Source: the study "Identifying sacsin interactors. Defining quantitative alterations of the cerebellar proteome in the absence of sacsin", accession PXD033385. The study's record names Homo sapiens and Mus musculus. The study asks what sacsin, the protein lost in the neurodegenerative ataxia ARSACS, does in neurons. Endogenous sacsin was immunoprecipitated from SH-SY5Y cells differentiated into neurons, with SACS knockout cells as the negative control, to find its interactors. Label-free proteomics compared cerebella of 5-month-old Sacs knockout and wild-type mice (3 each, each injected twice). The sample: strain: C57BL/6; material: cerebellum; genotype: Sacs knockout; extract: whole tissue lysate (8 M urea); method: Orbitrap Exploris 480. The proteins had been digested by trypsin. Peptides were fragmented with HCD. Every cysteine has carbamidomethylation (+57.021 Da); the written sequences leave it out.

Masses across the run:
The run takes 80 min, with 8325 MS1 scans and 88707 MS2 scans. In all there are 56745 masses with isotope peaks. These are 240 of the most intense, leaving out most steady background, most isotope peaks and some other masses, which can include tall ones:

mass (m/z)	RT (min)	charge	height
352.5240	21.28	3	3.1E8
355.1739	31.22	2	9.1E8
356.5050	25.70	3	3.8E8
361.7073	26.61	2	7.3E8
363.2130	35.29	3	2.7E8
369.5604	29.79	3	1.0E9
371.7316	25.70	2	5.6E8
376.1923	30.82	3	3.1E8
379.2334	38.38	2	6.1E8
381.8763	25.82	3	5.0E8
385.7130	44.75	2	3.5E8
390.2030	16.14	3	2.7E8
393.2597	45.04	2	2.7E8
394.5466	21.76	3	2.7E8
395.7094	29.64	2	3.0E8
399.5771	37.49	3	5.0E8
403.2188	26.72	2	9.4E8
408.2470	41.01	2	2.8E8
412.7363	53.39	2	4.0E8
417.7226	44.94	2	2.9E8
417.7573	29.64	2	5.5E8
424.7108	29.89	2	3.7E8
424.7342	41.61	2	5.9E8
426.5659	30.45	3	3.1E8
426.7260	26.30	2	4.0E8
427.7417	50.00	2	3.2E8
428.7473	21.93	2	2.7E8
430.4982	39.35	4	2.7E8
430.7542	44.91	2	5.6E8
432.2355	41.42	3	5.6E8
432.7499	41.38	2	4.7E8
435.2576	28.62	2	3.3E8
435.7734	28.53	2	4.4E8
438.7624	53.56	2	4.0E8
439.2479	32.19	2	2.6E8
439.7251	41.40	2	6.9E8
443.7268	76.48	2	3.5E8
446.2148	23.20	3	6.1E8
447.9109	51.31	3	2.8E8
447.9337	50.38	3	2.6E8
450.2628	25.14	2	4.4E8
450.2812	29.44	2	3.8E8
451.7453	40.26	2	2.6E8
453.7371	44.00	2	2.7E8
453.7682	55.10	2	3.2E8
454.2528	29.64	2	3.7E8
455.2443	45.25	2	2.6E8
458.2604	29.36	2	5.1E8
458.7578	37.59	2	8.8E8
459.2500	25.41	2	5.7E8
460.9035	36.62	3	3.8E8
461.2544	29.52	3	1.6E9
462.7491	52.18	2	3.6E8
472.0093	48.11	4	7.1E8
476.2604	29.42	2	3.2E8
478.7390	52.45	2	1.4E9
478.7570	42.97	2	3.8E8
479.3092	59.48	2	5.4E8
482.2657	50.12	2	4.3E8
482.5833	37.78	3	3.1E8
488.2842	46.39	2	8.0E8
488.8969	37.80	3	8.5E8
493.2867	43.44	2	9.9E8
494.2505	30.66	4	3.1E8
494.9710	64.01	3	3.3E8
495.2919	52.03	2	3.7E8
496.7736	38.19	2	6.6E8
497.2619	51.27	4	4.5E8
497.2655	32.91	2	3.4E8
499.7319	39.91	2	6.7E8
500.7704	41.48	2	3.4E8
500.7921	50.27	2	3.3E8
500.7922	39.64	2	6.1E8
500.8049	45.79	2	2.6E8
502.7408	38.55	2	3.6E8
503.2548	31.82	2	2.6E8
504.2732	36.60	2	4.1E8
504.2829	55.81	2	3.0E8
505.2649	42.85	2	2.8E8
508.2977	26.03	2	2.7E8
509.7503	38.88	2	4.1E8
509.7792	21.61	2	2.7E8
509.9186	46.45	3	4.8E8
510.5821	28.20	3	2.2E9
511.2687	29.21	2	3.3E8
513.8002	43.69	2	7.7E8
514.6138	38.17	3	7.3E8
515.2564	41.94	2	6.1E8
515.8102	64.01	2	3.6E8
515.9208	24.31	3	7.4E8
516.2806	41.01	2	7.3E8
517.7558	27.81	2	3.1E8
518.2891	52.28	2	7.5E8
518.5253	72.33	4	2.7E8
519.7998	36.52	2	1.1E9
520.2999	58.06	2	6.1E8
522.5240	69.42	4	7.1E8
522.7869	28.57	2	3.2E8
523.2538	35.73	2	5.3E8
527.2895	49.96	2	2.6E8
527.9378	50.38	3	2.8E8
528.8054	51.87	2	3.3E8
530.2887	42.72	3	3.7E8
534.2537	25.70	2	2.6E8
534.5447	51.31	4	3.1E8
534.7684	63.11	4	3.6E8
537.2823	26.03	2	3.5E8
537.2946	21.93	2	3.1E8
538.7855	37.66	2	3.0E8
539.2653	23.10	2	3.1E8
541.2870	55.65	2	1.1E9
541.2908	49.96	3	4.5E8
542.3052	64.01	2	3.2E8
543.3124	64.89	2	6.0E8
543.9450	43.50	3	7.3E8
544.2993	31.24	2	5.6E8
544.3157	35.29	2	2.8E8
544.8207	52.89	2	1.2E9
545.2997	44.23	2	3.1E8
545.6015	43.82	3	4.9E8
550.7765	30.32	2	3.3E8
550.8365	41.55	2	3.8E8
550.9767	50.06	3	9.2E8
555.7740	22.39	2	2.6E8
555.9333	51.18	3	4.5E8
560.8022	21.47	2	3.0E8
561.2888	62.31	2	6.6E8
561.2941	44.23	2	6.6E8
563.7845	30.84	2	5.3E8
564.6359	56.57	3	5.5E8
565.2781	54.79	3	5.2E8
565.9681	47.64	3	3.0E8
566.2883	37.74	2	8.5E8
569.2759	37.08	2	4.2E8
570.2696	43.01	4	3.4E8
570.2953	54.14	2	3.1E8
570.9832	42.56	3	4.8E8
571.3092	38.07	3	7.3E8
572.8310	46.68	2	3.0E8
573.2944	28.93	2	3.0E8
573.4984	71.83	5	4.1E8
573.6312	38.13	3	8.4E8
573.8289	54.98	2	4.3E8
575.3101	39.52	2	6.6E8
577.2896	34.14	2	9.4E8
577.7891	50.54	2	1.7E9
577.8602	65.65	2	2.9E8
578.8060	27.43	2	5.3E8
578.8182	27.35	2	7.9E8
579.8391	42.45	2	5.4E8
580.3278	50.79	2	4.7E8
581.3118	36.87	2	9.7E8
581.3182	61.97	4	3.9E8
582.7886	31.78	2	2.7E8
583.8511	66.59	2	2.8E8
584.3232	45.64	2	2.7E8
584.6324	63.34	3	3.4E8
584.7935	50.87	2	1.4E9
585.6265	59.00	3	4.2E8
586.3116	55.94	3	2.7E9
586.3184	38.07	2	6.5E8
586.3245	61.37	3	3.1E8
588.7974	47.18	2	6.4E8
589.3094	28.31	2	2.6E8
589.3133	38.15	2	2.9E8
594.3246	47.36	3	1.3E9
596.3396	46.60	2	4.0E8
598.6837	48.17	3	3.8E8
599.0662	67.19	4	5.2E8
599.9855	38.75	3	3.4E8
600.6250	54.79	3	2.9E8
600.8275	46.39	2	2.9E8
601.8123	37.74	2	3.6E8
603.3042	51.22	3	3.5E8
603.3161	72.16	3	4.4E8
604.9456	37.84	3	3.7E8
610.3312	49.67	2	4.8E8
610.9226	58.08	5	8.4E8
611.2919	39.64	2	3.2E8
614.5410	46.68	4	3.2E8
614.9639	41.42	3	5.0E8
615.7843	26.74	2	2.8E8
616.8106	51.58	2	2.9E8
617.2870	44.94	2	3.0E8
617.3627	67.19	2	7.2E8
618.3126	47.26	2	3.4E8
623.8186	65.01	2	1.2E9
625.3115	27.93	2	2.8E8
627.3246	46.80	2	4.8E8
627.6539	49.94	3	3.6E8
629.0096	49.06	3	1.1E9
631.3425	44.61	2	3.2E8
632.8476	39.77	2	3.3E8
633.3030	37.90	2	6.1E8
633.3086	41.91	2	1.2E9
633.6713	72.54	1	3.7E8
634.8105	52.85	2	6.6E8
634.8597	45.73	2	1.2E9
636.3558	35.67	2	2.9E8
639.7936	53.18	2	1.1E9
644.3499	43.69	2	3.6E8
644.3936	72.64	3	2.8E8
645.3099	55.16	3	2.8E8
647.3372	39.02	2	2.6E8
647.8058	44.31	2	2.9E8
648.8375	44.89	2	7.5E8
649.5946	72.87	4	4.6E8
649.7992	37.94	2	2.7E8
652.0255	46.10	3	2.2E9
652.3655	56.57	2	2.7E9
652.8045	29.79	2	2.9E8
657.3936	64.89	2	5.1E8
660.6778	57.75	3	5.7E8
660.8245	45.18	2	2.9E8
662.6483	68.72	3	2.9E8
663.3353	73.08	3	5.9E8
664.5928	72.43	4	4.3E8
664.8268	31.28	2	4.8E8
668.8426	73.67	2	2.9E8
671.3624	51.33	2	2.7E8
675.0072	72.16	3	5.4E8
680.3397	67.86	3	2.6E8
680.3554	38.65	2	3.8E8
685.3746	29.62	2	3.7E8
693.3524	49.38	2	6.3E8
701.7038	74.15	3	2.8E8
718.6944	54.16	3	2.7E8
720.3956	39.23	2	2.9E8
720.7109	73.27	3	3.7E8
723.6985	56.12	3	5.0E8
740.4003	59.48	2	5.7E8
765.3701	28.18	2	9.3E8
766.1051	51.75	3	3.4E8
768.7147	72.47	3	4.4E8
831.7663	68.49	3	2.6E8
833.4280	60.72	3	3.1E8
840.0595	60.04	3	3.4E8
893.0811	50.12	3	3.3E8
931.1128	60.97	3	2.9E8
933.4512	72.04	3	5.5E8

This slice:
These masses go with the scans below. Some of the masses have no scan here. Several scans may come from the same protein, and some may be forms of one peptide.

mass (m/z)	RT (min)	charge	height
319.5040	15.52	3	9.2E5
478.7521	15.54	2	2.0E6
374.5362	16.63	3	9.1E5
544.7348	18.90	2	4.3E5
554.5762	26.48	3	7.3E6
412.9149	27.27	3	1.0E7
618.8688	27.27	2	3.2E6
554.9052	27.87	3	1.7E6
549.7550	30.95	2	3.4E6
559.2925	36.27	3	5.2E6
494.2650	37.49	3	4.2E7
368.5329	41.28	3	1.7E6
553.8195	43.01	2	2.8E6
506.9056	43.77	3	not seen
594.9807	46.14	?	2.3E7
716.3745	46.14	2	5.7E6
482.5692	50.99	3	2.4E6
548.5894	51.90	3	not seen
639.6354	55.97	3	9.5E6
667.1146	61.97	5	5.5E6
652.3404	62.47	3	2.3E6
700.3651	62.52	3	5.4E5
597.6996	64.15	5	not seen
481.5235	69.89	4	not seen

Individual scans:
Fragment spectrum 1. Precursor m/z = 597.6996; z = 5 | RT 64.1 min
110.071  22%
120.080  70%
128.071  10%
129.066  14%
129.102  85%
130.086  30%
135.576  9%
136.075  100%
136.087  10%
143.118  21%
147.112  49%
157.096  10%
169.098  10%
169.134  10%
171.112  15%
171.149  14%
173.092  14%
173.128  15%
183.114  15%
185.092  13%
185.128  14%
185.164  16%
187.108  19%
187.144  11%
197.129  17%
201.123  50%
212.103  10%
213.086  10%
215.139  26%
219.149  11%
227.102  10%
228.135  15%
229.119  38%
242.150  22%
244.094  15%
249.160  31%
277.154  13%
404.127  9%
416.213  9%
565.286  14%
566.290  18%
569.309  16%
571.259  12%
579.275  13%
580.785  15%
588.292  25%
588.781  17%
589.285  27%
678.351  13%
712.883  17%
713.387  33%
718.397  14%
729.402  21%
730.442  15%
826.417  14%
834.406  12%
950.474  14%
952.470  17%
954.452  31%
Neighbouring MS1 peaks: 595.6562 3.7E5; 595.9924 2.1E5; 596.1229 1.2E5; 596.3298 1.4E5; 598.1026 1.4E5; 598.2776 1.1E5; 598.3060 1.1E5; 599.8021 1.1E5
Candidate peptides: not identified

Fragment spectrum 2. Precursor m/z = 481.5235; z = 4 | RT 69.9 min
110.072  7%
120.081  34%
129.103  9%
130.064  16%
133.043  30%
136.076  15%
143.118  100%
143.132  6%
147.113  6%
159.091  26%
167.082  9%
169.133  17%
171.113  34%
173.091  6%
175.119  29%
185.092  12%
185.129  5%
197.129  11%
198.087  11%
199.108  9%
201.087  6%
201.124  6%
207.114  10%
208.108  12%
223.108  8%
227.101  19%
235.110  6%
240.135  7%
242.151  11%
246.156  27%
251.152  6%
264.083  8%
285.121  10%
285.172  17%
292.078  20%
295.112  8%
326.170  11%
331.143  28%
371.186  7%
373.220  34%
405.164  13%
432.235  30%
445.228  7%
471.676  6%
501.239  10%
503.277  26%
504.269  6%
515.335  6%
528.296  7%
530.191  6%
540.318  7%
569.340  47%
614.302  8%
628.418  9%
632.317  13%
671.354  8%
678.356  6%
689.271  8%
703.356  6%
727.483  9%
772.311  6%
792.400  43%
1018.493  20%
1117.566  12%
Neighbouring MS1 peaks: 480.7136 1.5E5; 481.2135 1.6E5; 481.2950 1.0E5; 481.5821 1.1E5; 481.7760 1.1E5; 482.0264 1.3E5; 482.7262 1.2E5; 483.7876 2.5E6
Candidate peptides: {"LQQAVMLGALTEVPVPTR": "90%"}
Protein: Electrogenic sodium bicarbonate cotransporter 1 (Slc4a4, O88343)
Explained peaks: 569.340 y5; 373.220 y3; 175.119 y1; 285.172 y5 2+; 242.151 b2; 671.354 b6; 540.318 b5

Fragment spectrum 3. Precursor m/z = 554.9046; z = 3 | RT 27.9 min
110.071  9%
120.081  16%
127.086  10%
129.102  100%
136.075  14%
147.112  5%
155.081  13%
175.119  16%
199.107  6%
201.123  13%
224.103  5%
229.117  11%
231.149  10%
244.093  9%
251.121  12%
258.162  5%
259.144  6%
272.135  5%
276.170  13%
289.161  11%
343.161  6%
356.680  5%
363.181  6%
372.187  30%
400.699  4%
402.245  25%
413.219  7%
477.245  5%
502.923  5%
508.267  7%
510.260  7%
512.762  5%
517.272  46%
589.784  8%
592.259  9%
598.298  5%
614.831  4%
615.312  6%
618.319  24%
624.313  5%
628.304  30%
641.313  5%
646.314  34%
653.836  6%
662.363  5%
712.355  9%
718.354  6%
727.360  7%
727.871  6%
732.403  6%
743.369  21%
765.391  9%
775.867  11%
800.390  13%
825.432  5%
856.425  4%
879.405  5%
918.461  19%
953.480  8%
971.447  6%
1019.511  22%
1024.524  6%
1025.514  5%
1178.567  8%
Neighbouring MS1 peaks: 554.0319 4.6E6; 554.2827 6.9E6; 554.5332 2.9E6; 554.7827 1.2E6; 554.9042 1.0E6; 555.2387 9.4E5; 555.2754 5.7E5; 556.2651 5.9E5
Candidate peptides: {"MFSNPDN[+0.9840]GSPAMTHR": "70%"}
Protein: Electrogenic sodium bicarbonate cotransporter 1 (Slc4a4, O88343), if the peptide is right
Explained peaks: 175.119 y1; 120.081 imm. F; 251.121 a2; 712.355 y6; 592.259 y11 2+; 110.071 imm. H; 413.219 y3; 971.447 y9; 615.312 y5; 356.680 y6 2+; 856.425 y8

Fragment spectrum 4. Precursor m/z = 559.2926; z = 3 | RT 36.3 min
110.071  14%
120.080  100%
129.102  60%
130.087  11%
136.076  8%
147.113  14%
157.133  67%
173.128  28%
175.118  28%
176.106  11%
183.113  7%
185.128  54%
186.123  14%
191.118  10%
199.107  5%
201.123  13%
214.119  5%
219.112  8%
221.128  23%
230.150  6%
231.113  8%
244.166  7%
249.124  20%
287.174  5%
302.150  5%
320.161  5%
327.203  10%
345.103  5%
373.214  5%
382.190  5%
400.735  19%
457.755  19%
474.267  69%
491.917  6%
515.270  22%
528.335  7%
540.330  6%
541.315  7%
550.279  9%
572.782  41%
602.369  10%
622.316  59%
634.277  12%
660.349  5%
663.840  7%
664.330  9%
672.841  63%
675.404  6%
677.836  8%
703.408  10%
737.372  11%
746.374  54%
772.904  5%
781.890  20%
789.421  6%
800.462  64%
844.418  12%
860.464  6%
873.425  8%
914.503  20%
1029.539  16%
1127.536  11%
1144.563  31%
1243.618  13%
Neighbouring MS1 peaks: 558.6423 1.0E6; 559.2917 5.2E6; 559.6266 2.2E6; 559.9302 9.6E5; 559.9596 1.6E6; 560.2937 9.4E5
Candidate peptides: {"LAFTVDDNPTKPTTR": "99%"}
Protein: WW domain-containing oxidoreductase (Wwox, Q91WL8)
Explained peaks: 120.080 imm. F; 474.267 y4; 157.133 a2; 800.462 y7; 672.841 y12 2+; 622.316 y11 2+; 185.128 b2; 746.374 y13 2+; 572.782 y10 2+; 1144.563 y10; 173.128 internal-TV-CO; 175.118 y1; 221.128 internal-FT-CO; 515.270 y9 2+; 914.503 y8; 781.890 y14 2+; 249.124 internal-FT; 457.755 y8 2+; 400.735 y7 2+; 1029.539 y9; 1243.618 y11; 201.123 internal-TV; 737.372 y13-H2O 2+; 1127.536 y10-NH3; 327.203 internal-PTK; 191.118 internal-AF-CO; 703.408 y6; 664.330 y12-NH3 2+; 231.113 internal-FT-H2O; 219.112 internal-AF; 663.840 y12-H2O 2+; 183.113 internal-TV-H2O; 230.150 internal-TK; 199.107 internal-PT; 302.150 internal-AFT-H2O; 320.161 internal-AFT; 345.103 internal-DDN

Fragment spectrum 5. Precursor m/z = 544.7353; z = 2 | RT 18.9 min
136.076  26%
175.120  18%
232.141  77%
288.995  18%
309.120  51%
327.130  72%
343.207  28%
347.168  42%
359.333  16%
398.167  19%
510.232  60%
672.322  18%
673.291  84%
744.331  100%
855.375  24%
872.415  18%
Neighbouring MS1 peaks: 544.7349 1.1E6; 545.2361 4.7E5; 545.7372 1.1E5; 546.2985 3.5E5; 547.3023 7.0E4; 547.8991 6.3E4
Candidate peptides: {"ESQAYYDGR": "99%"}
Protein: Major prion protein (Prnp, P04925)
Explained peaks: 744.331 y6; 673.291 y5; 232.141 y2; 327.130 b3-H2O; 510.232 y4; 347.168 y3; 136.076 imm. Y; 398.167 b4-H2O; 175.120 y1

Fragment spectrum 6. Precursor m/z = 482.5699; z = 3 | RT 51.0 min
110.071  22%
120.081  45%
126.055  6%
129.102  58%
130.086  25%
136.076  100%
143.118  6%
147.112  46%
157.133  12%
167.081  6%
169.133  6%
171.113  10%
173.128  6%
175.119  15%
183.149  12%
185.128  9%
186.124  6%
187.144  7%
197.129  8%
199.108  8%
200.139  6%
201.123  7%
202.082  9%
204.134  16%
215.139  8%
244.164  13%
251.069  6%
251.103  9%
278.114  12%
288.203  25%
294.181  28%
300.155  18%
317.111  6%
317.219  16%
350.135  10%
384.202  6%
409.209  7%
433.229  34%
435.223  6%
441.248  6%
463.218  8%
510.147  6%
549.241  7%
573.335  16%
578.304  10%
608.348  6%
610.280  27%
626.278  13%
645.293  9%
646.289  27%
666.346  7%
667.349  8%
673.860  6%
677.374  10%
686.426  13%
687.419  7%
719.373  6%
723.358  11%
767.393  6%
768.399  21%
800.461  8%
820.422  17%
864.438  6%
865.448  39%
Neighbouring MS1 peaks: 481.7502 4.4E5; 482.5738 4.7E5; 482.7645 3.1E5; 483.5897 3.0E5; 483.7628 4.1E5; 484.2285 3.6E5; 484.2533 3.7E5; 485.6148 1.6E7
Candidate peptides: {"LADYYPINSDFK": "99%"}
Protein: Electrogenic sodium bicarbonate cotransporter 1 (Slc4a4, O88343)
Explained peaks: 136.076 imm. Y; 129.102 y1-H2O; 147.112 y1; 120.081 imm. F; 294.181 y2; 610.280 y5; 130.086 y1-NH3; 300.155 b3; 820.422 y7; 626.278 b5; 157.133 a2; 723.358 y6; 350.135 internal-ADY; 185.128 b2; 463.218 b4; 409.209 y3; 317.111 internal-NSD; 435.223 a4

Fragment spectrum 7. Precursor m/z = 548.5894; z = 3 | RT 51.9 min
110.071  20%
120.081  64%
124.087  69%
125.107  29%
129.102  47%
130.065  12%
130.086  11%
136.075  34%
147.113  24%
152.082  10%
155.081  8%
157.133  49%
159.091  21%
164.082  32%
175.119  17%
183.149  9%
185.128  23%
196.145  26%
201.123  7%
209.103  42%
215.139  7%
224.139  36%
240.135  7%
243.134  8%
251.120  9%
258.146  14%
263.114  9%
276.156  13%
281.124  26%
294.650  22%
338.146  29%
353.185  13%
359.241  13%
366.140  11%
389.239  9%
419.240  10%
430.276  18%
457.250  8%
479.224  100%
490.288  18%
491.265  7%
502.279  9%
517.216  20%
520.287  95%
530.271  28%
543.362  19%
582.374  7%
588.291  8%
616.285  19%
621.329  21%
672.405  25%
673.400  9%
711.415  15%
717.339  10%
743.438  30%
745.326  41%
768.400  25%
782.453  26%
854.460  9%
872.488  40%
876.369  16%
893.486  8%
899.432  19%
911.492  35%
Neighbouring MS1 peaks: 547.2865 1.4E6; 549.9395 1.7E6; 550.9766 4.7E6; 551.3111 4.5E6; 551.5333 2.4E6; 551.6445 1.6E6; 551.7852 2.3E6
Candidate peptides: {"MDRNVEMFMTIEK": "99%"}
Protein: SWI/SNF complex subunit SMARCC2 (Smarcc2, Q6PDG5)
Explained peaks: 120.081 imm. F; 129.102 y1-H2O; 745.326 b6; 768.400 y6; 147.113 y1; 621.329 y5; 517.216 b4; 616.285 b5; 899.432 y7; 490.288 y4; 876.369 b7; 258.146 y2-H2O; 276.156 y2; 130.086 y1-NH3; 717.339 a6; 389.239 y3; 588.291 a5

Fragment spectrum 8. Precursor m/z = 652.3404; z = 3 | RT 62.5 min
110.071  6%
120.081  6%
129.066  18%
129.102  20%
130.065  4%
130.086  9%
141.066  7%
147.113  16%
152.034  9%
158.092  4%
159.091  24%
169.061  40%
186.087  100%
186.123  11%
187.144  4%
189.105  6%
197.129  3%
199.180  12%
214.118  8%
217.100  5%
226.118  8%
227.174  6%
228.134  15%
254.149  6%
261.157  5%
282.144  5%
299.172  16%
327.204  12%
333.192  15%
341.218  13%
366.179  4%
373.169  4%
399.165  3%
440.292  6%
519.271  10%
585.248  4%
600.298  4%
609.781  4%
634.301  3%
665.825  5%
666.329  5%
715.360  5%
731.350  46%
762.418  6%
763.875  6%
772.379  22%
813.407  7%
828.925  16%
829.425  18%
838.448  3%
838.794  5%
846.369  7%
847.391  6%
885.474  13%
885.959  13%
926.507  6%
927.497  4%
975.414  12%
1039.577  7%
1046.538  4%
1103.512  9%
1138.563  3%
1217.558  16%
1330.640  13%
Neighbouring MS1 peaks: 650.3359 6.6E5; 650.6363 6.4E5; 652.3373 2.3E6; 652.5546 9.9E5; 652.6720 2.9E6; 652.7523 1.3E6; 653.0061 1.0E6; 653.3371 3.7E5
Candidate peptides: {"GQIINVLNKEDPDWWK": "99%"}
Protein: Intersectin-1 (Itsn1, Q9Z0R4)
Explained peaks: 186.087 b2; 731.350 y5; 169.061 b2-NH3; 159.091 imm. W; 772.379 y12 2+; 129.102 y1-H2O; 829.425 y13 2+ 13C; 147.113 y1; 299.172 b3; 828.925 y13 2+; 1217.558 y9; 228.134 internal-IN; 333.192 y2; 1330.640 y10; 341.218 internal-IIN; 199.180 internal-II-CO; 975.414 y7; 327.204 internal-INV; 186.123 internal-NV-CO; 519.271 y3; 1103.512 y8; 130.086 y1-NH3; 214.118 internal-NV; 846.369 y6; 227.174 internal-II; 666.329 y10 2+ 13C; 665.825 y10 2+; 282.144 b3-NH3; 715.360 y11 2+; 158.092 a2; 585.248 internal-PDWW; 366.179 y5 2+; 373.169 internal-KED; 634.301 y4; 399.165 internal-PDW

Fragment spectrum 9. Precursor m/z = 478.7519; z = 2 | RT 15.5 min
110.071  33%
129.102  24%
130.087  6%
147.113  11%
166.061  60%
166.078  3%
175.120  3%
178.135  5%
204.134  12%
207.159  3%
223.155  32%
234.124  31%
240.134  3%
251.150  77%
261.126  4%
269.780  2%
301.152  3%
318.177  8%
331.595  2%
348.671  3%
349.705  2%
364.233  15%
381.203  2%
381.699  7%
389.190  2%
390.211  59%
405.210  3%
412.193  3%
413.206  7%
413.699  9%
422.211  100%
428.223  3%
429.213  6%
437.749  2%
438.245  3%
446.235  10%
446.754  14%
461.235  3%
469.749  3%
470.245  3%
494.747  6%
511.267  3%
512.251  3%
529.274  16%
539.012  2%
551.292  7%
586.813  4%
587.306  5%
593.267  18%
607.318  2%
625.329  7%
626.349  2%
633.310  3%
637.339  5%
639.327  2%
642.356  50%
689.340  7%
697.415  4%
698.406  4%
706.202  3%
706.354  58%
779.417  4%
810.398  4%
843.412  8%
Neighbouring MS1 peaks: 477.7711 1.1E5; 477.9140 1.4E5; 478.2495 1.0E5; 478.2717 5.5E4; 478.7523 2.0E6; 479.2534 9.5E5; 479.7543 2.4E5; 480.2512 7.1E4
Candidate peptides: {"IHLM[+15.9949]QNGK": "99%"}
Protein: Synaptotagmin-1 (Syt1, P46096) (or a close relative)
Explained peaks: 422.211 y7 2+; 251.150 b2; 390.211 y7-CH4SO 2+; 706.354 y6; 642.356 y6-CH4SO; 110.071 imm. H; 223.155 a2; 129.102 y1-H2O; 593.267 y5; 529.274 y5-CH4SO; 364.233 b3; 446.754 p-CH4SO 2+; 204.134 y2; 147.113 y1; 446.235 y4; 413.699 y7-NH3 2+; 318.177 y3; 843.412 y7; 130.087 y1-NH3; 429.213 y4-NH3; 779.417 y7-CH4SO; 261.126 internal-LM[+15.9949]; 810.398 b7; 428.223 y4-H2O; 469.749 p-H2O 2+; 511.267 b4; 301.152 y3-NH3; 639.327 b5

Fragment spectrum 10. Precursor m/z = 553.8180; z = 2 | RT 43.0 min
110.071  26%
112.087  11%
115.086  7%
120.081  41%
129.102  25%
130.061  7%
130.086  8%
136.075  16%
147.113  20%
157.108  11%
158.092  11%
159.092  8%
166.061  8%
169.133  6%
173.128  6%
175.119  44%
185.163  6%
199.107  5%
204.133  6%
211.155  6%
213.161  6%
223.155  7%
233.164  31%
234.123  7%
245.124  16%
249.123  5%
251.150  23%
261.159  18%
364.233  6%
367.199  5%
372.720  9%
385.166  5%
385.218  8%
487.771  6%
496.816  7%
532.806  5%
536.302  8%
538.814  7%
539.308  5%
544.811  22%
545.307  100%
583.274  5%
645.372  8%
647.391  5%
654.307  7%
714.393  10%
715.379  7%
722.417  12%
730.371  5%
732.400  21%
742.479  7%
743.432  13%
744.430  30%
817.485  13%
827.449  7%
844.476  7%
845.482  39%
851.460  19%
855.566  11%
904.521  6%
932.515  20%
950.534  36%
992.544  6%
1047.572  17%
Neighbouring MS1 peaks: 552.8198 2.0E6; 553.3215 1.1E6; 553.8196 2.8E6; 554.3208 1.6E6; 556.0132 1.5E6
Candidate peptides: {"RVELFSLSR": "99%"}
Protein: NGFI-A-binding protein 2 (Nab2, Q61127)
Explained peaks: 545.307 p-NH3 2+; 175.119 y1; 120.081 imm. F; 845.482 b7; 950.534 y8; 233.164 internal-LF-CO; 544.811 p-H2O 2+; 732.400 b6; 932.515 b8; 851.460 y7; 261.159 internal-LF; 245.124 y2-NH3; 722.417 y6; 112.087 imm. R-NH3; 158.092 y1-NH3; 157.108 y1-H2O; 714.393 b6-H2O; 645.372 b5; 385.218 b3; 715.379 b6-NH3; 904.521 a8

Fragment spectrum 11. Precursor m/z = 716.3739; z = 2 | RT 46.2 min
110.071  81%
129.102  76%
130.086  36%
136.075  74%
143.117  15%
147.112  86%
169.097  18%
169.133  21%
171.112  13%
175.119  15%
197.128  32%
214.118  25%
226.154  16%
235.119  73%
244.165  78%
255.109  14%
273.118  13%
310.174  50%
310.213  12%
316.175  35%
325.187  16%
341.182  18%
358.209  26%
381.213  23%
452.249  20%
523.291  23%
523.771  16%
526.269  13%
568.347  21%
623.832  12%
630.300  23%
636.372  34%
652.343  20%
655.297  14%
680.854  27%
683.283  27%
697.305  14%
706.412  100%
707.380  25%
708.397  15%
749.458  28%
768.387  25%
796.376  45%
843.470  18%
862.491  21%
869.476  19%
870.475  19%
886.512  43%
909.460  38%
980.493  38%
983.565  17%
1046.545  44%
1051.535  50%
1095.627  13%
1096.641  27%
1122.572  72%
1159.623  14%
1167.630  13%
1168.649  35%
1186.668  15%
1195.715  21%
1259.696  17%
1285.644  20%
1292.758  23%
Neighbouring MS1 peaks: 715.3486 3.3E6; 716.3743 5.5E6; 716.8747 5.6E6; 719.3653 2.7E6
Candidate peptides: {"AGGSLCHILAAAYK": "99%"}
Protein: SWI/SNF complex subunit SMARCC2 (Smarcc2, Q6PDG5)
Explained peaks: 147.112 y1; 110.071 imm. H; 129.102 y1-H2O; 136.075 imm. Y; 1122.572 b12; 310.174 y2; 1051.535 b11; 796.376 b8; 1046.545 y9; 886.512 y8; 980.493 b10; 909.460 b9; 130.086 y1-NH3; 636.372 y6; 749.458 y7; 680.854 y13 2+; 683.283 b7; 214.118 internal-AAA; 381.213 y3; 523.291 y5; 452.249 y4; 652.343 y12 2+; 1285.644 b13; 870.475 y8-NH3 13C; 869.476 y8-NH3; 523.771 y9 2+; 255.109 b4-H2O; 1159.623 y10; 655.297 a7; 273.118 b4; 526.269 b11 2+; 623.832 y11 2+

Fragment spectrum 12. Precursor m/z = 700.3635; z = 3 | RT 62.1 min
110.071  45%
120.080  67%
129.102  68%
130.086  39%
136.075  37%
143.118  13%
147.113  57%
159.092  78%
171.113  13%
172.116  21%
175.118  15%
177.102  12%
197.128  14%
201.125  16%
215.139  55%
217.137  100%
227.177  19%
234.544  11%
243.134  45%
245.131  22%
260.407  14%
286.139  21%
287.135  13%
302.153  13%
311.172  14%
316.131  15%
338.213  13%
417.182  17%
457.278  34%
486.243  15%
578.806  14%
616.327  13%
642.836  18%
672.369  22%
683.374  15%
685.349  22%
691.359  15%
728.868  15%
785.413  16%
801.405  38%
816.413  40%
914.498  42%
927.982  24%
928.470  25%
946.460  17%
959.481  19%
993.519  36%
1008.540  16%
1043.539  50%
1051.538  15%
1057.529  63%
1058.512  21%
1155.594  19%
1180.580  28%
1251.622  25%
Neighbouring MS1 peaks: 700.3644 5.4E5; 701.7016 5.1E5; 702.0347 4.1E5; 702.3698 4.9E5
Candidate peptides: {"MIGDILSAQLPHM[+15.9949]QPYIR": "99%"}
Protein: Intersectin-1 (Itsn1, Q9Z0R4)
Explained peaks: 217.137 a2; 1057.529 y8; 110.071 imm. H; 816.413 b15-NH3 2+; 801.405 b8; 136.075 imm. Y; 993.519 y8-CH4SO; 927.982 y16 2+; 685.349 y11 2+; 245.131 b2; 286.139 internal-IGD; 417.182 b4; 785.413 y13 2+; 175.118 y1; 728.868 y12 2+; 302.153 b3; 287.135 internal-SAQ

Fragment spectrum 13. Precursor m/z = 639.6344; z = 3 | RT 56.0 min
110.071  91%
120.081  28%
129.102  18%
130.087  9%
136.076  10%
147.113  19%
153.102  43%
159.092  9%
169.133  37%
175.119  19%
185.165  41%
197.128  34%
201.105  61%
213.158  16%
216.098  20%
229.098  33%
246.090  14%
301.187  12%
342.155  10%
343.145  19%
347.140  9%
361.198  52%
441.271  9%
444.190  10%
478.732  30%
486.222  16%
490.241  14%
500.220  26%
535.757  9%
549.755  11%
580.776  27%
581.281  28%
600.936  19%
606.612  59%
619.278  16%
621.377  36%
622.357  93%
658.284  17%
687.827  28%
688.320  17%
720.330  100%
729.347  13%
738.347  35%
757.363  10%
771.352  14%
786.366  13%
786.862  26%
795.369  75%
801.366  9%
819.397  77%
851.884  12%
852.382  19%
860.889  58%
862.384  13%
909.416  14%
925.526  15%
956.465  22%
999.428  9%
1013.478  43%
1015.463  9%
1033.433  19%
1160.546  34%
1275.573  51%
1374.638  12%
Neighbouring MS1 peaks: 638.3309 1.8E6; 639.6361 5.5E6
Candidate peptides: {"VPMNTVDFGHVTEEWR": "99%"}
Protein: Synaptotagmin-1 (Syt1, P46096)
Explained peaks: 720.330 y5; 110.071 imm. H; 819.397 y6; 795.369 y13 2+; 201.105 internal-PM-CO; 606.612 y15 3+; 860.889 y14 2+; 361.198 y2; 1275.573 y10; 1013.478 y8; 169.133 a2; 738.347 y12 2+; 197.128 b2; 1160.546 y9; 229.098 internal-PM; 478.732 y7 2+; 120.081 imm. F; 687.827 y11 2+; 581.281 y9 2+ 13C; 580.776 y9 2+; 786.862 y13-NH3 2+; 956.465 y7; 216.098 internal-NT; 343.145 internal-PMN; 852.382 y14-NH3 2+; 175.119 y1; 658.284 internal-PMNTVD; 619.278 y4; 490.241 y3; 246.090 internal-MN; 909.416 y15 2+; 786.366 y13-H2O 2+; 729.347 y12-H2O 2+; 851.884 y14-H2O 2+; 1374.638 y11; 549.755 b10 2+; 444.190 internal-PMNT; 342.155 internal-FGH; 347.140 internal-MNT; 159.092 imm. W

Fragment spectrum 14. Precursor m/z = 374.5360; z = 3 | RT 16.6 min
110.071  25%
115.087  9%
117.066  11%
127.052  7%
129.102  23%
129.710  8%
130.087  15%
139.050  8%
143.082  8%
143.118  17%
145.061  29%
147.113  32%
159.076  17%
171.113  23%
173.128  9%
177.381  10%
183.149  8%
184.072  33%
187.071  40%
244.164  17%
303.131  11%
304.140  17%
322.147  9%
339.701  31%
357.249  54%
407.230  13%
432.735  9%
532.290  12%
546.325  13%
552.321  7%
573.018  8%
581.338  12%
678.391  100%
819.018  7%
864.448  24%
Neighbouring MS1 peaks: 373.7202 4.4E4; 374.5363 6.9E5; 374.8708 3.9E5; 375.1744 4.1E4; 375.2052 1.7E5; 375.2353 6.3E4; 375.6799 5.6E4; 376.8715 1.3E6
Candidate peptides: {"LGSGEPSHPIK": "99%"}
Protein: Arginyl-tRNA--protein transferase 1 (Ate1, Q9Z2A5)
Explained peaks: 678.391 y6; 357.249 y3; 187.071 internal-GE; 147.113 y1; 339.701 y6 2+; 145.061 internal-GS; 110.071 imm. H; 864.448 y8; 129.102 y1-H2O; 171.113 b2; 143.118 a2; 159.076 internal-GE-CO; 130.087 y1-NH3; 581.338 y5; 532.290 internal-PSHPI; 117.066 internal-GS-CO; 432.735 y8 2+; 127.052 internal-GS-H2O

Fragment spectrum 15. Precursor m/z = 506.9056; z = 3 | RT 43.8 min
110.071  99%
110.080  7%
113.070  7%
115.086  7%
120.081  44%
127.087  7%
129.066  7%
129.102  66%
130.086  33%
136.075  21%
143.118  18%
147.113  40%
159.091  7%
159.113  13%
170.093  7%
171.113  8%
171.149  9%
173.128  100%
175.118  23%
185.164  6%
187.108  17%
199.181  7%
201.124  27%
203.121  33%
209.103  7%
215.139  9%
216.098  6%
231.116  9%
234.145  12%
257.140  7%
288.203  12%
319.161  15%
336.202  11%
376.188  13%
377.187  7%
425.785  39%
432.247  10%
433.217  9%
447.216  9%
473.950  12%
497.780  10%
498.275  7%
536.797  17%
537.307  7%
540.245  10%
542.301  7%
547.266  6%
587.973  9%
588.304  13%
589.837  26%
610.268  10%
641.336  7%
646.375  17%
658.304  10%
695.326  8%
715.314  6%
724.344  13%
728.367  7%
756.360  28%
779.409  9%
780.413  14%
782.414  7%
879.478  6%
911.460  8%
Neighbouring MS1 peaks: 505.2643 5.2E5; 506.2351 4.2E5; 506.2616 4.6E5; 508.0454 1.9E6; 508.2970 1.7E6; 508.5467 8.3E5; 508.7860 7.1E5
Candidate peptides: no reliable match

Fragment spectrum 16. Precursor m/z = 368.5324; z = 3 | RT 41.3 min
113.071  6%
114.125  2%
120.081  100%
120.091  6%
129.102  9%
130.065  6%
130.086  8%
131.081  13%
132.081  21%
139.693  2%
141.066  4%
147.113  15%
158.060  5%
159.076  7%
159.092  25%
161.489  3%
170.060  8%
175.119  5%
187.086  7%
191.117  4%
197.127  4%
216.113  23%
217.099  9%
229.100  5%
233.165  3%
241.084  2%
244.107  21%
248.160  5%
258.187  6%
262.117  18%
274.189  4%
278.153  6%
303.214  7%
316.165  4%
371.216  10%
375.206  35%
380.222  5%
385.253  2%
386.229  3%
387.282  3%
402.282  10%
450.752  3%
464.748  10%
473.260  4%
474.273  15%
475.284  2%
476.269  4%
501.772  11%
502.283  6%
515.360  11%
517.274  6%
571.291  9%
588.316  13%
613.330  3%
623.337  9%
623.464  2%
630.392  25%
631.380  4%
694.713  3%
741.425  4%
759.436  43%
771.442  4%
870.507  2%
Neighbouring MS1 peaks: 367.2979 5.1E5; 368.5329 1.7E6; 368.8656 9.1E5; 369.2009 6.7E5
Candidate peptides: {"TGWEDLVRK": "99%"}
Protein: Nuclear receptor coactivator 1 (Ncoa1, P70365)
Explained peaks: 759.436 y6; 630.392 y5; 159.092 imm. W; 147.113 y1; 131.081 a2; 501.772 y8 2+; 515.360 y4; 402.282 y3; 371.216 y6-H2O 2+; 464.748 y7-NH3 2+; 129.102 y1-H2O; 130.086 y1-NH3; 159.076 b2; 303.214 y2; 258.187 y4 2+; 380.222 y6 2+; 473.260 y7 2+; 741.425 y6-H2O; 141.066 b2-H2O; 385.253 y3-NH3

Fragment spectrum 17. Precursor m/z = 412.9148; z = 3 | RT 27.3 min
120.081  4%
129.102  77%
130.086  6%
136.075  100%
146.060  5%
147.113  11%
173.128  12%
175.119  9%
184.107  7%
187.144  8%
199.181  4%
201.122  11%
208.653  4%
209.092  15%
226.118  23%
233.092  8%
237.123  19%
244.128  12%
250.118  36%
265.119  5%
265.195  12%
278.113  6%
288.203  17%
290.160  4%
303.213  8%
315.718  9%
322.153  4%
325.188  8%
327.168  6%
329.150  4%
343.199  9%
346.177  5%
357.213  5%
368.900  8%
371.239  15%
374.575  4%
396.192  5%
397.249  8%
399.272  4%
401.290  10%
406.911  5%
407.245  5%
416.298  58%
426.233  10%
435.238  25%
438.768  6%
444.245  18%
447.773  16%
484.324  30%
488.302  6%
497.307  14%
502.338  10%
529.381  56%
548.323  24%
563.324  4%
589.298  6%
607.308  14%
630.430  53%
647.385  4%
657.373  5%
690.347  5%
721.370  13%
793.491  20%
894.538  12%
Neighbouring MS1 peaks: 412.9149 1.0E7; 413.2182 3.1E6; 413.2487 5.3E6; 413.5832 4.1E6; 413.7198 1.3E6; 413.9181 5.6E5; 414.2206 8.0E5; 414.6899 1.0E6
Candidate peptides: {"DKVTYTLLRK": "99%"}
Protein: Electrogenic sodium bicarbonate cotransporter 1 (Slc4a4, O88343)
Explained peaks: 136.075 imm. Y; 129.102 y1-H2O; 416.298 y3; 529.381 y4; 630.430 y5; 484.324 internal-TLLR; 226.118 b2-H2O; 793.491 y6; 237.123 internal-TY-CO; 444.245 b4; 447.773 y7 2+; 607.308 b5; 497.307 y8 2+; 894.538 y7; 244.128 b2; 265.195 y4 2+; 173.128 internal-VT-CO; 201.122 internal-VT; 147.113 y1; 426.233 b4-H2O; 343.199 b3; 315.718 y5 2+; 303.213 y2; 325.188 b3-H2O; 397.249 y6 2+; 589.298 b5-H2O; 130.086 y1-NH3; 438.768 y7-H2O 2+; 488.302 y8-H2O 2+; 407.245 p-H2O 3+ 13C; 406.911 p-H2O 3+; 690.347 b6-H2O; 265.119 internal-TY; 374.575 y9 3+; 399.272 y3-NH3; 208.653 y3 2+

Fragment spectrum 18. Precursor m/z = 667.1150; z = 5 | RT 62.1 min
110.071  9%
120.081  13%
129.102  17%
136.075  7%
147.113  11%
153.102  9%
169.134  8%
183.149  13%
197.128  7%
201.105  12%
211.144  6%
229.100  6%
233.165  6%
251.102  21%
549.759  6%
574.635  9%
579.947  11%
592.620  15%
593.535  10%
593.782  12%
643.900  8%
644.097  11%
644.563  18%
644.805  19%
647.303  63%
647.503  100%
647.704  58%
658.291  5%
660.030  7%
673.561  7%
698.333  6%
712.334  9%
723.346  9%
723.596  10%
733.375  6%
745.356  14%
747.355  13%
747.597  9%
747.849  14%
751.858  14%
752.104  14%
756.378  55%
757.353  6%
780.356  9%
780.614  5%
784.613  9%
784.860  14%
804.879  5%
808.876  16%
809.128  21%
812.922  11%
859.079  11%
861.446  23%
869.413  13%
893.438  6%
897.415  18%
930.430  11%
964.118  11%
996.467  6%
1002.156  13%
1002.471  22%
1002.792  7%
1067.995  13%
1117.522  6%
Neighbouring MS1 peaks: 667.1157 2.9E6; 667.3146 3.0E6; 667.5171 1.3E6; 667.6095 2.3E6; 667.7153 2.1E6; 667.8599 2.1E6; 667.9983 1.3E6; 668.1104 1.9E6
Candidate peptides: {"VPMNTVDFGHVTEEWRDLQSAEKEEQEK": "90%"}
Protein: Synaptotagmin-1 (Syt1, P46096)
Explained peaks: 647.503 y27 5+ 13C; 647.303 y27 5+; 647.704 y27 5+ 13C2; 897.415 y22 3+; 129.102 y1-H2O; 592.620 y14 3+; 745.356 y18 3+; 120.081 imm. F; 1067.995 y17 2+; 964.118 y24 3+; 930.430 y23 3+; 859.079 y21 3+; 147.113 y1; 712.334 y17 3+; 110.071 imm. H; 169.134 a2; 197.128 b2; 549.759 b10 2+; 1117.522 y18 2+; 757.353 b7

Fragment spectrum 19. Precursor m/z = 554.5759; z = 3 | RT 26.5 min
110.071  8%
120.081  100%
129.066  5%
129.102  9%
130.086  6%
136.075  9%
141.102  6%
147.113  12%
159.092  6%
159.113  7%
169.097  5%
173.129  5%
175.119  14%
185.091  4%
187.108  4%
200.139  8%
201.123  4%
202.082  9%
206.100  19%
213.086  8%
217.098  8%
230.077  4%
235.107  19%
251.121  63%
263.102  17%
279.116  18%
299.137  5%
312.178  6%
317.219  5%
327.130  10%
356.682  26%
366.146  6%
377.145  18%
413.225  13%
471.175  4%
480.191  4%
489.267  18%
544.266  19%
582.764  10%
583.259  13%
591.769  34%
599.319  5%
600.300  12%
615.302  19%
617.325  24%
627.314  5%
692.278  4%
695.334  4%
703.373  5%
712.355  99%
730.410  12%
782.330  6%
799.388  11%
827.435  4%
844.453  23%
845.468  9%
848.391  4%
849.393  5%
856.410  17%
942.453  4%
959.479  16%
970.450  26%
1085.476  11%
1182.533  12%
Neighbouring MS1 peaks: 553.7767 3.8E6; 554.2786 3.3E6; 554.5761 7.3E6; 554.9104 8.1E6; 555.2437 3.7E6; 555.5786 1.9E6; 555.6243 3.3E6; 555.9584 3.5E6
Candidate peptides: {"MFSNPDNGSPAMTHR": "99%"}
Protein: Electrogenic sodium bicarbonate cotransporter 1 (Slc4a4, O88343)
Explained peaks: 120.081 imm. F; 712.355 y6; 251.121 a2; 591.769 y11 2+; 356.682 y6 2+; 970.450 y9; 544.266 y4; 235.107 internal-FS; 615.302 y5; 279.116 b2; 856.410 y8; 175.119 y1; 583.259 y11-NH3 2+; 413.225 y3; 1182.533 y11; 1085.476 y10; 799.388 y7; 327.130 internal-NPD; 582.764 y11-H2O 2+; 202.082 internal-SN; 217.098 internal-FS-H2O; 213.086 internal-PD; 110.071 imm. H; 366.146 b3; 312.178 y2; 141.102 internal-PA-CO; 169.097 internal-PA; 299.137 internal-SNP; 480.191 b4; 230.077 internal-DN; 185.091 internal-SP; 695.334 y6-NH3

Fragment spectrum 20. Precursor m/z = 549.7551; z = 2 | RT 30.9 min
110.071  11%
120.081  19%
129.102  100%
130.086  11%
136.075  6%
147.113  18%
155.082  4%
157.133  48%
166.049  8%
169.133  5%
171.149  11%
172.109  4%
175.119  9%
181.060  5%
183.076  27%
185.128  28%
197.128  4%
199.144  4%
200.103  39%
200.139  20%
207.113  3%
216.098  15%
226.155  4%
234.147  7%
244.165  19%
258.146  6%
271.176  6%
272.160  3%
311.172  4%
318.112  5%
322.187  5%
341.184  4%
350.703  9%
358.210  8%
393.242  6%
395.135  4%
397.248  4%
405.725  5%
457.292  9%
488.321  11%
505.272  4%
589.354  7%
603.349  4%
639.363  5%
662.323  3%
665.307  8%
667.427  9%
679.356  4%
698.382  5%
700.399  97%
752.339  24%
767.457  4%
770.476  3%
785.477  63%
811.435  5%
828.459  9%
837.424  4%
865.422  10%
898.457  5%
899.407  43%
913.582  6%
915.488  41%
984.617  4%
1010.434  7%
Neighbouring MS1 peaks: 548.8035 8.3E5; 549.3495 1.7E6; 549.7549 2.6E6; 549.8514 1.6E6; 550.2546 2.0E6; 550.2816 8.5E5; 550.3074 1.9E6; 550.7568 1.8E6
Candidate peptides: {"AQFSCFNPK": "99%"}
Protein: Carbonic anhydrase 7 (Ca7, Q9ERQ8)
Explained peaks: 129.102 y1-H2O; 899.407 y7; 200.103 b2; 183.076 b2-NH3; 752.339 y6; 120.081 imm. F; 244.165 y2; 147.113 y1; 130.086 y1-NH3; 358.210 y3; 665.307 y5; 1010.434 y8-NH3; 226.155 y2-H2O; 341.184 y3-NH3; 172.109 a2; 505.272 y4; 395.135 internal-FSC
Looks chimeric with: ALSQPDTVLR, 2+, precursor 550.31. Ions: 175.119 y1; 185.128 b2; 272.160 b3; 488.321 y4; 603.349 y5; 700.399 y6; 828.459 y7; 915.488 y8

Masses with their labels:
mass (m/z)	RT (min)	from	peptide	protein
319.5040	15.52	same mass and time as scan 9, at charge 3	IHLM[+15.9949]QNGK	Syt1 (or a close relative)
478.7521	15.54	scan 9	IHLM[+15.9949]QNGK	Syt1 (or a close relative)
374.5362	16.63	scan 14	LGSGEPSHPIK	Ate1
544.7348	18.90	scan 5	ESQAYYDGR	Prnp
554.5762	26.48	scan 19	MFSNPDNGSPAMTHR	Slc4a4
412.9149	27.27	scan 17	DKVTYTLLRK	Slc4a4
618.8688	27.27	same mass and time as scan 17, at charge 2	DKVTYTLLRK	Slc4a4
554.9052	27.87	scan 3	MFSNPDN[+0.9840]GSPAMTHR (uncertain)	Slc4a4, if the peptide is right
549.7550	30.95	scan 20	AQFSCFNPK	Ca7
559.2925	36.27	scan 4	LAFTVDDNPTKPTTR	Wwox
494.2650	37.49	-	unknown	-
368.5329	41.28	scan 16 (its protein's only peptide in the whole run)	TGWEDLVRK	Ncoa1 (rests on one peptide)
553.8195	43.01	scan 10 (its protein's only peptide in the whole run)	RVELFSLSR	Nab2 (rests on one peptide)
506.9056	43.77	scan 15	unknown	-
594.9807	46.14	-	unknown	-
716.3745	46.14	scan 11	AGGSLCHILAAAYK	Smarcc2
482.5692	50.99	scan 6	LADYYPINSDFK	Slc4a4
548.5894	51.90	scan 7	MDRNVEMFMTIEK	Smarcc2
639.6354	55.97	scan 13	VPMNTVDFGHVTEEWR	Syt1
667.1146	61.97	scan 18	VPMNTVDFGHVTEEWRDLQSAEKEEQEK	Syt1
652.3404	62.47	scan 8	GQIINVLNKEDPDWWK	Itsn1
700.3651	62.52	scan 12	MIGDILSAQLPHM[+15.9949]QPYIR	Itsn1
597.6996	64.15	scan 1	unknown	-
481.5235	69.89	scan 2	LQQAVMLGALTEVPVPTR	Slc4a4

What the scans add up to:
- Scans 2, 6, 17 and 19: 4 peptides of Electrogenic sodium bicarbonate cotransporter 1 (Slc4a4, O88343). These scans cover residues 202-211, 237-251, 305-322 and 607-618 of its 1079 residues. Scan 3 may belong here too.
- Scans 7 and 11: 2 peptides of SWI/SNF complex subunit SMARCC2 (Smarcc2, Q6PDG5). These scans cover residues 86-99 and 117-129 of its 1213 residues.
- Scans 8 and 12: 2 peptides of Intersectin-1 (Itsn1, Q9Z0R4). These scans cover residues 1172-1187 and 1307-1324 of its 1714 residues.
- Scans 9, 13 and 18: 3 peptides of Synaptotagmin-1 (Syt1, P46096). These scans cover residues 245-272 and 314-321 of its 421 residues. 1 of the peptides could also come from a close relative.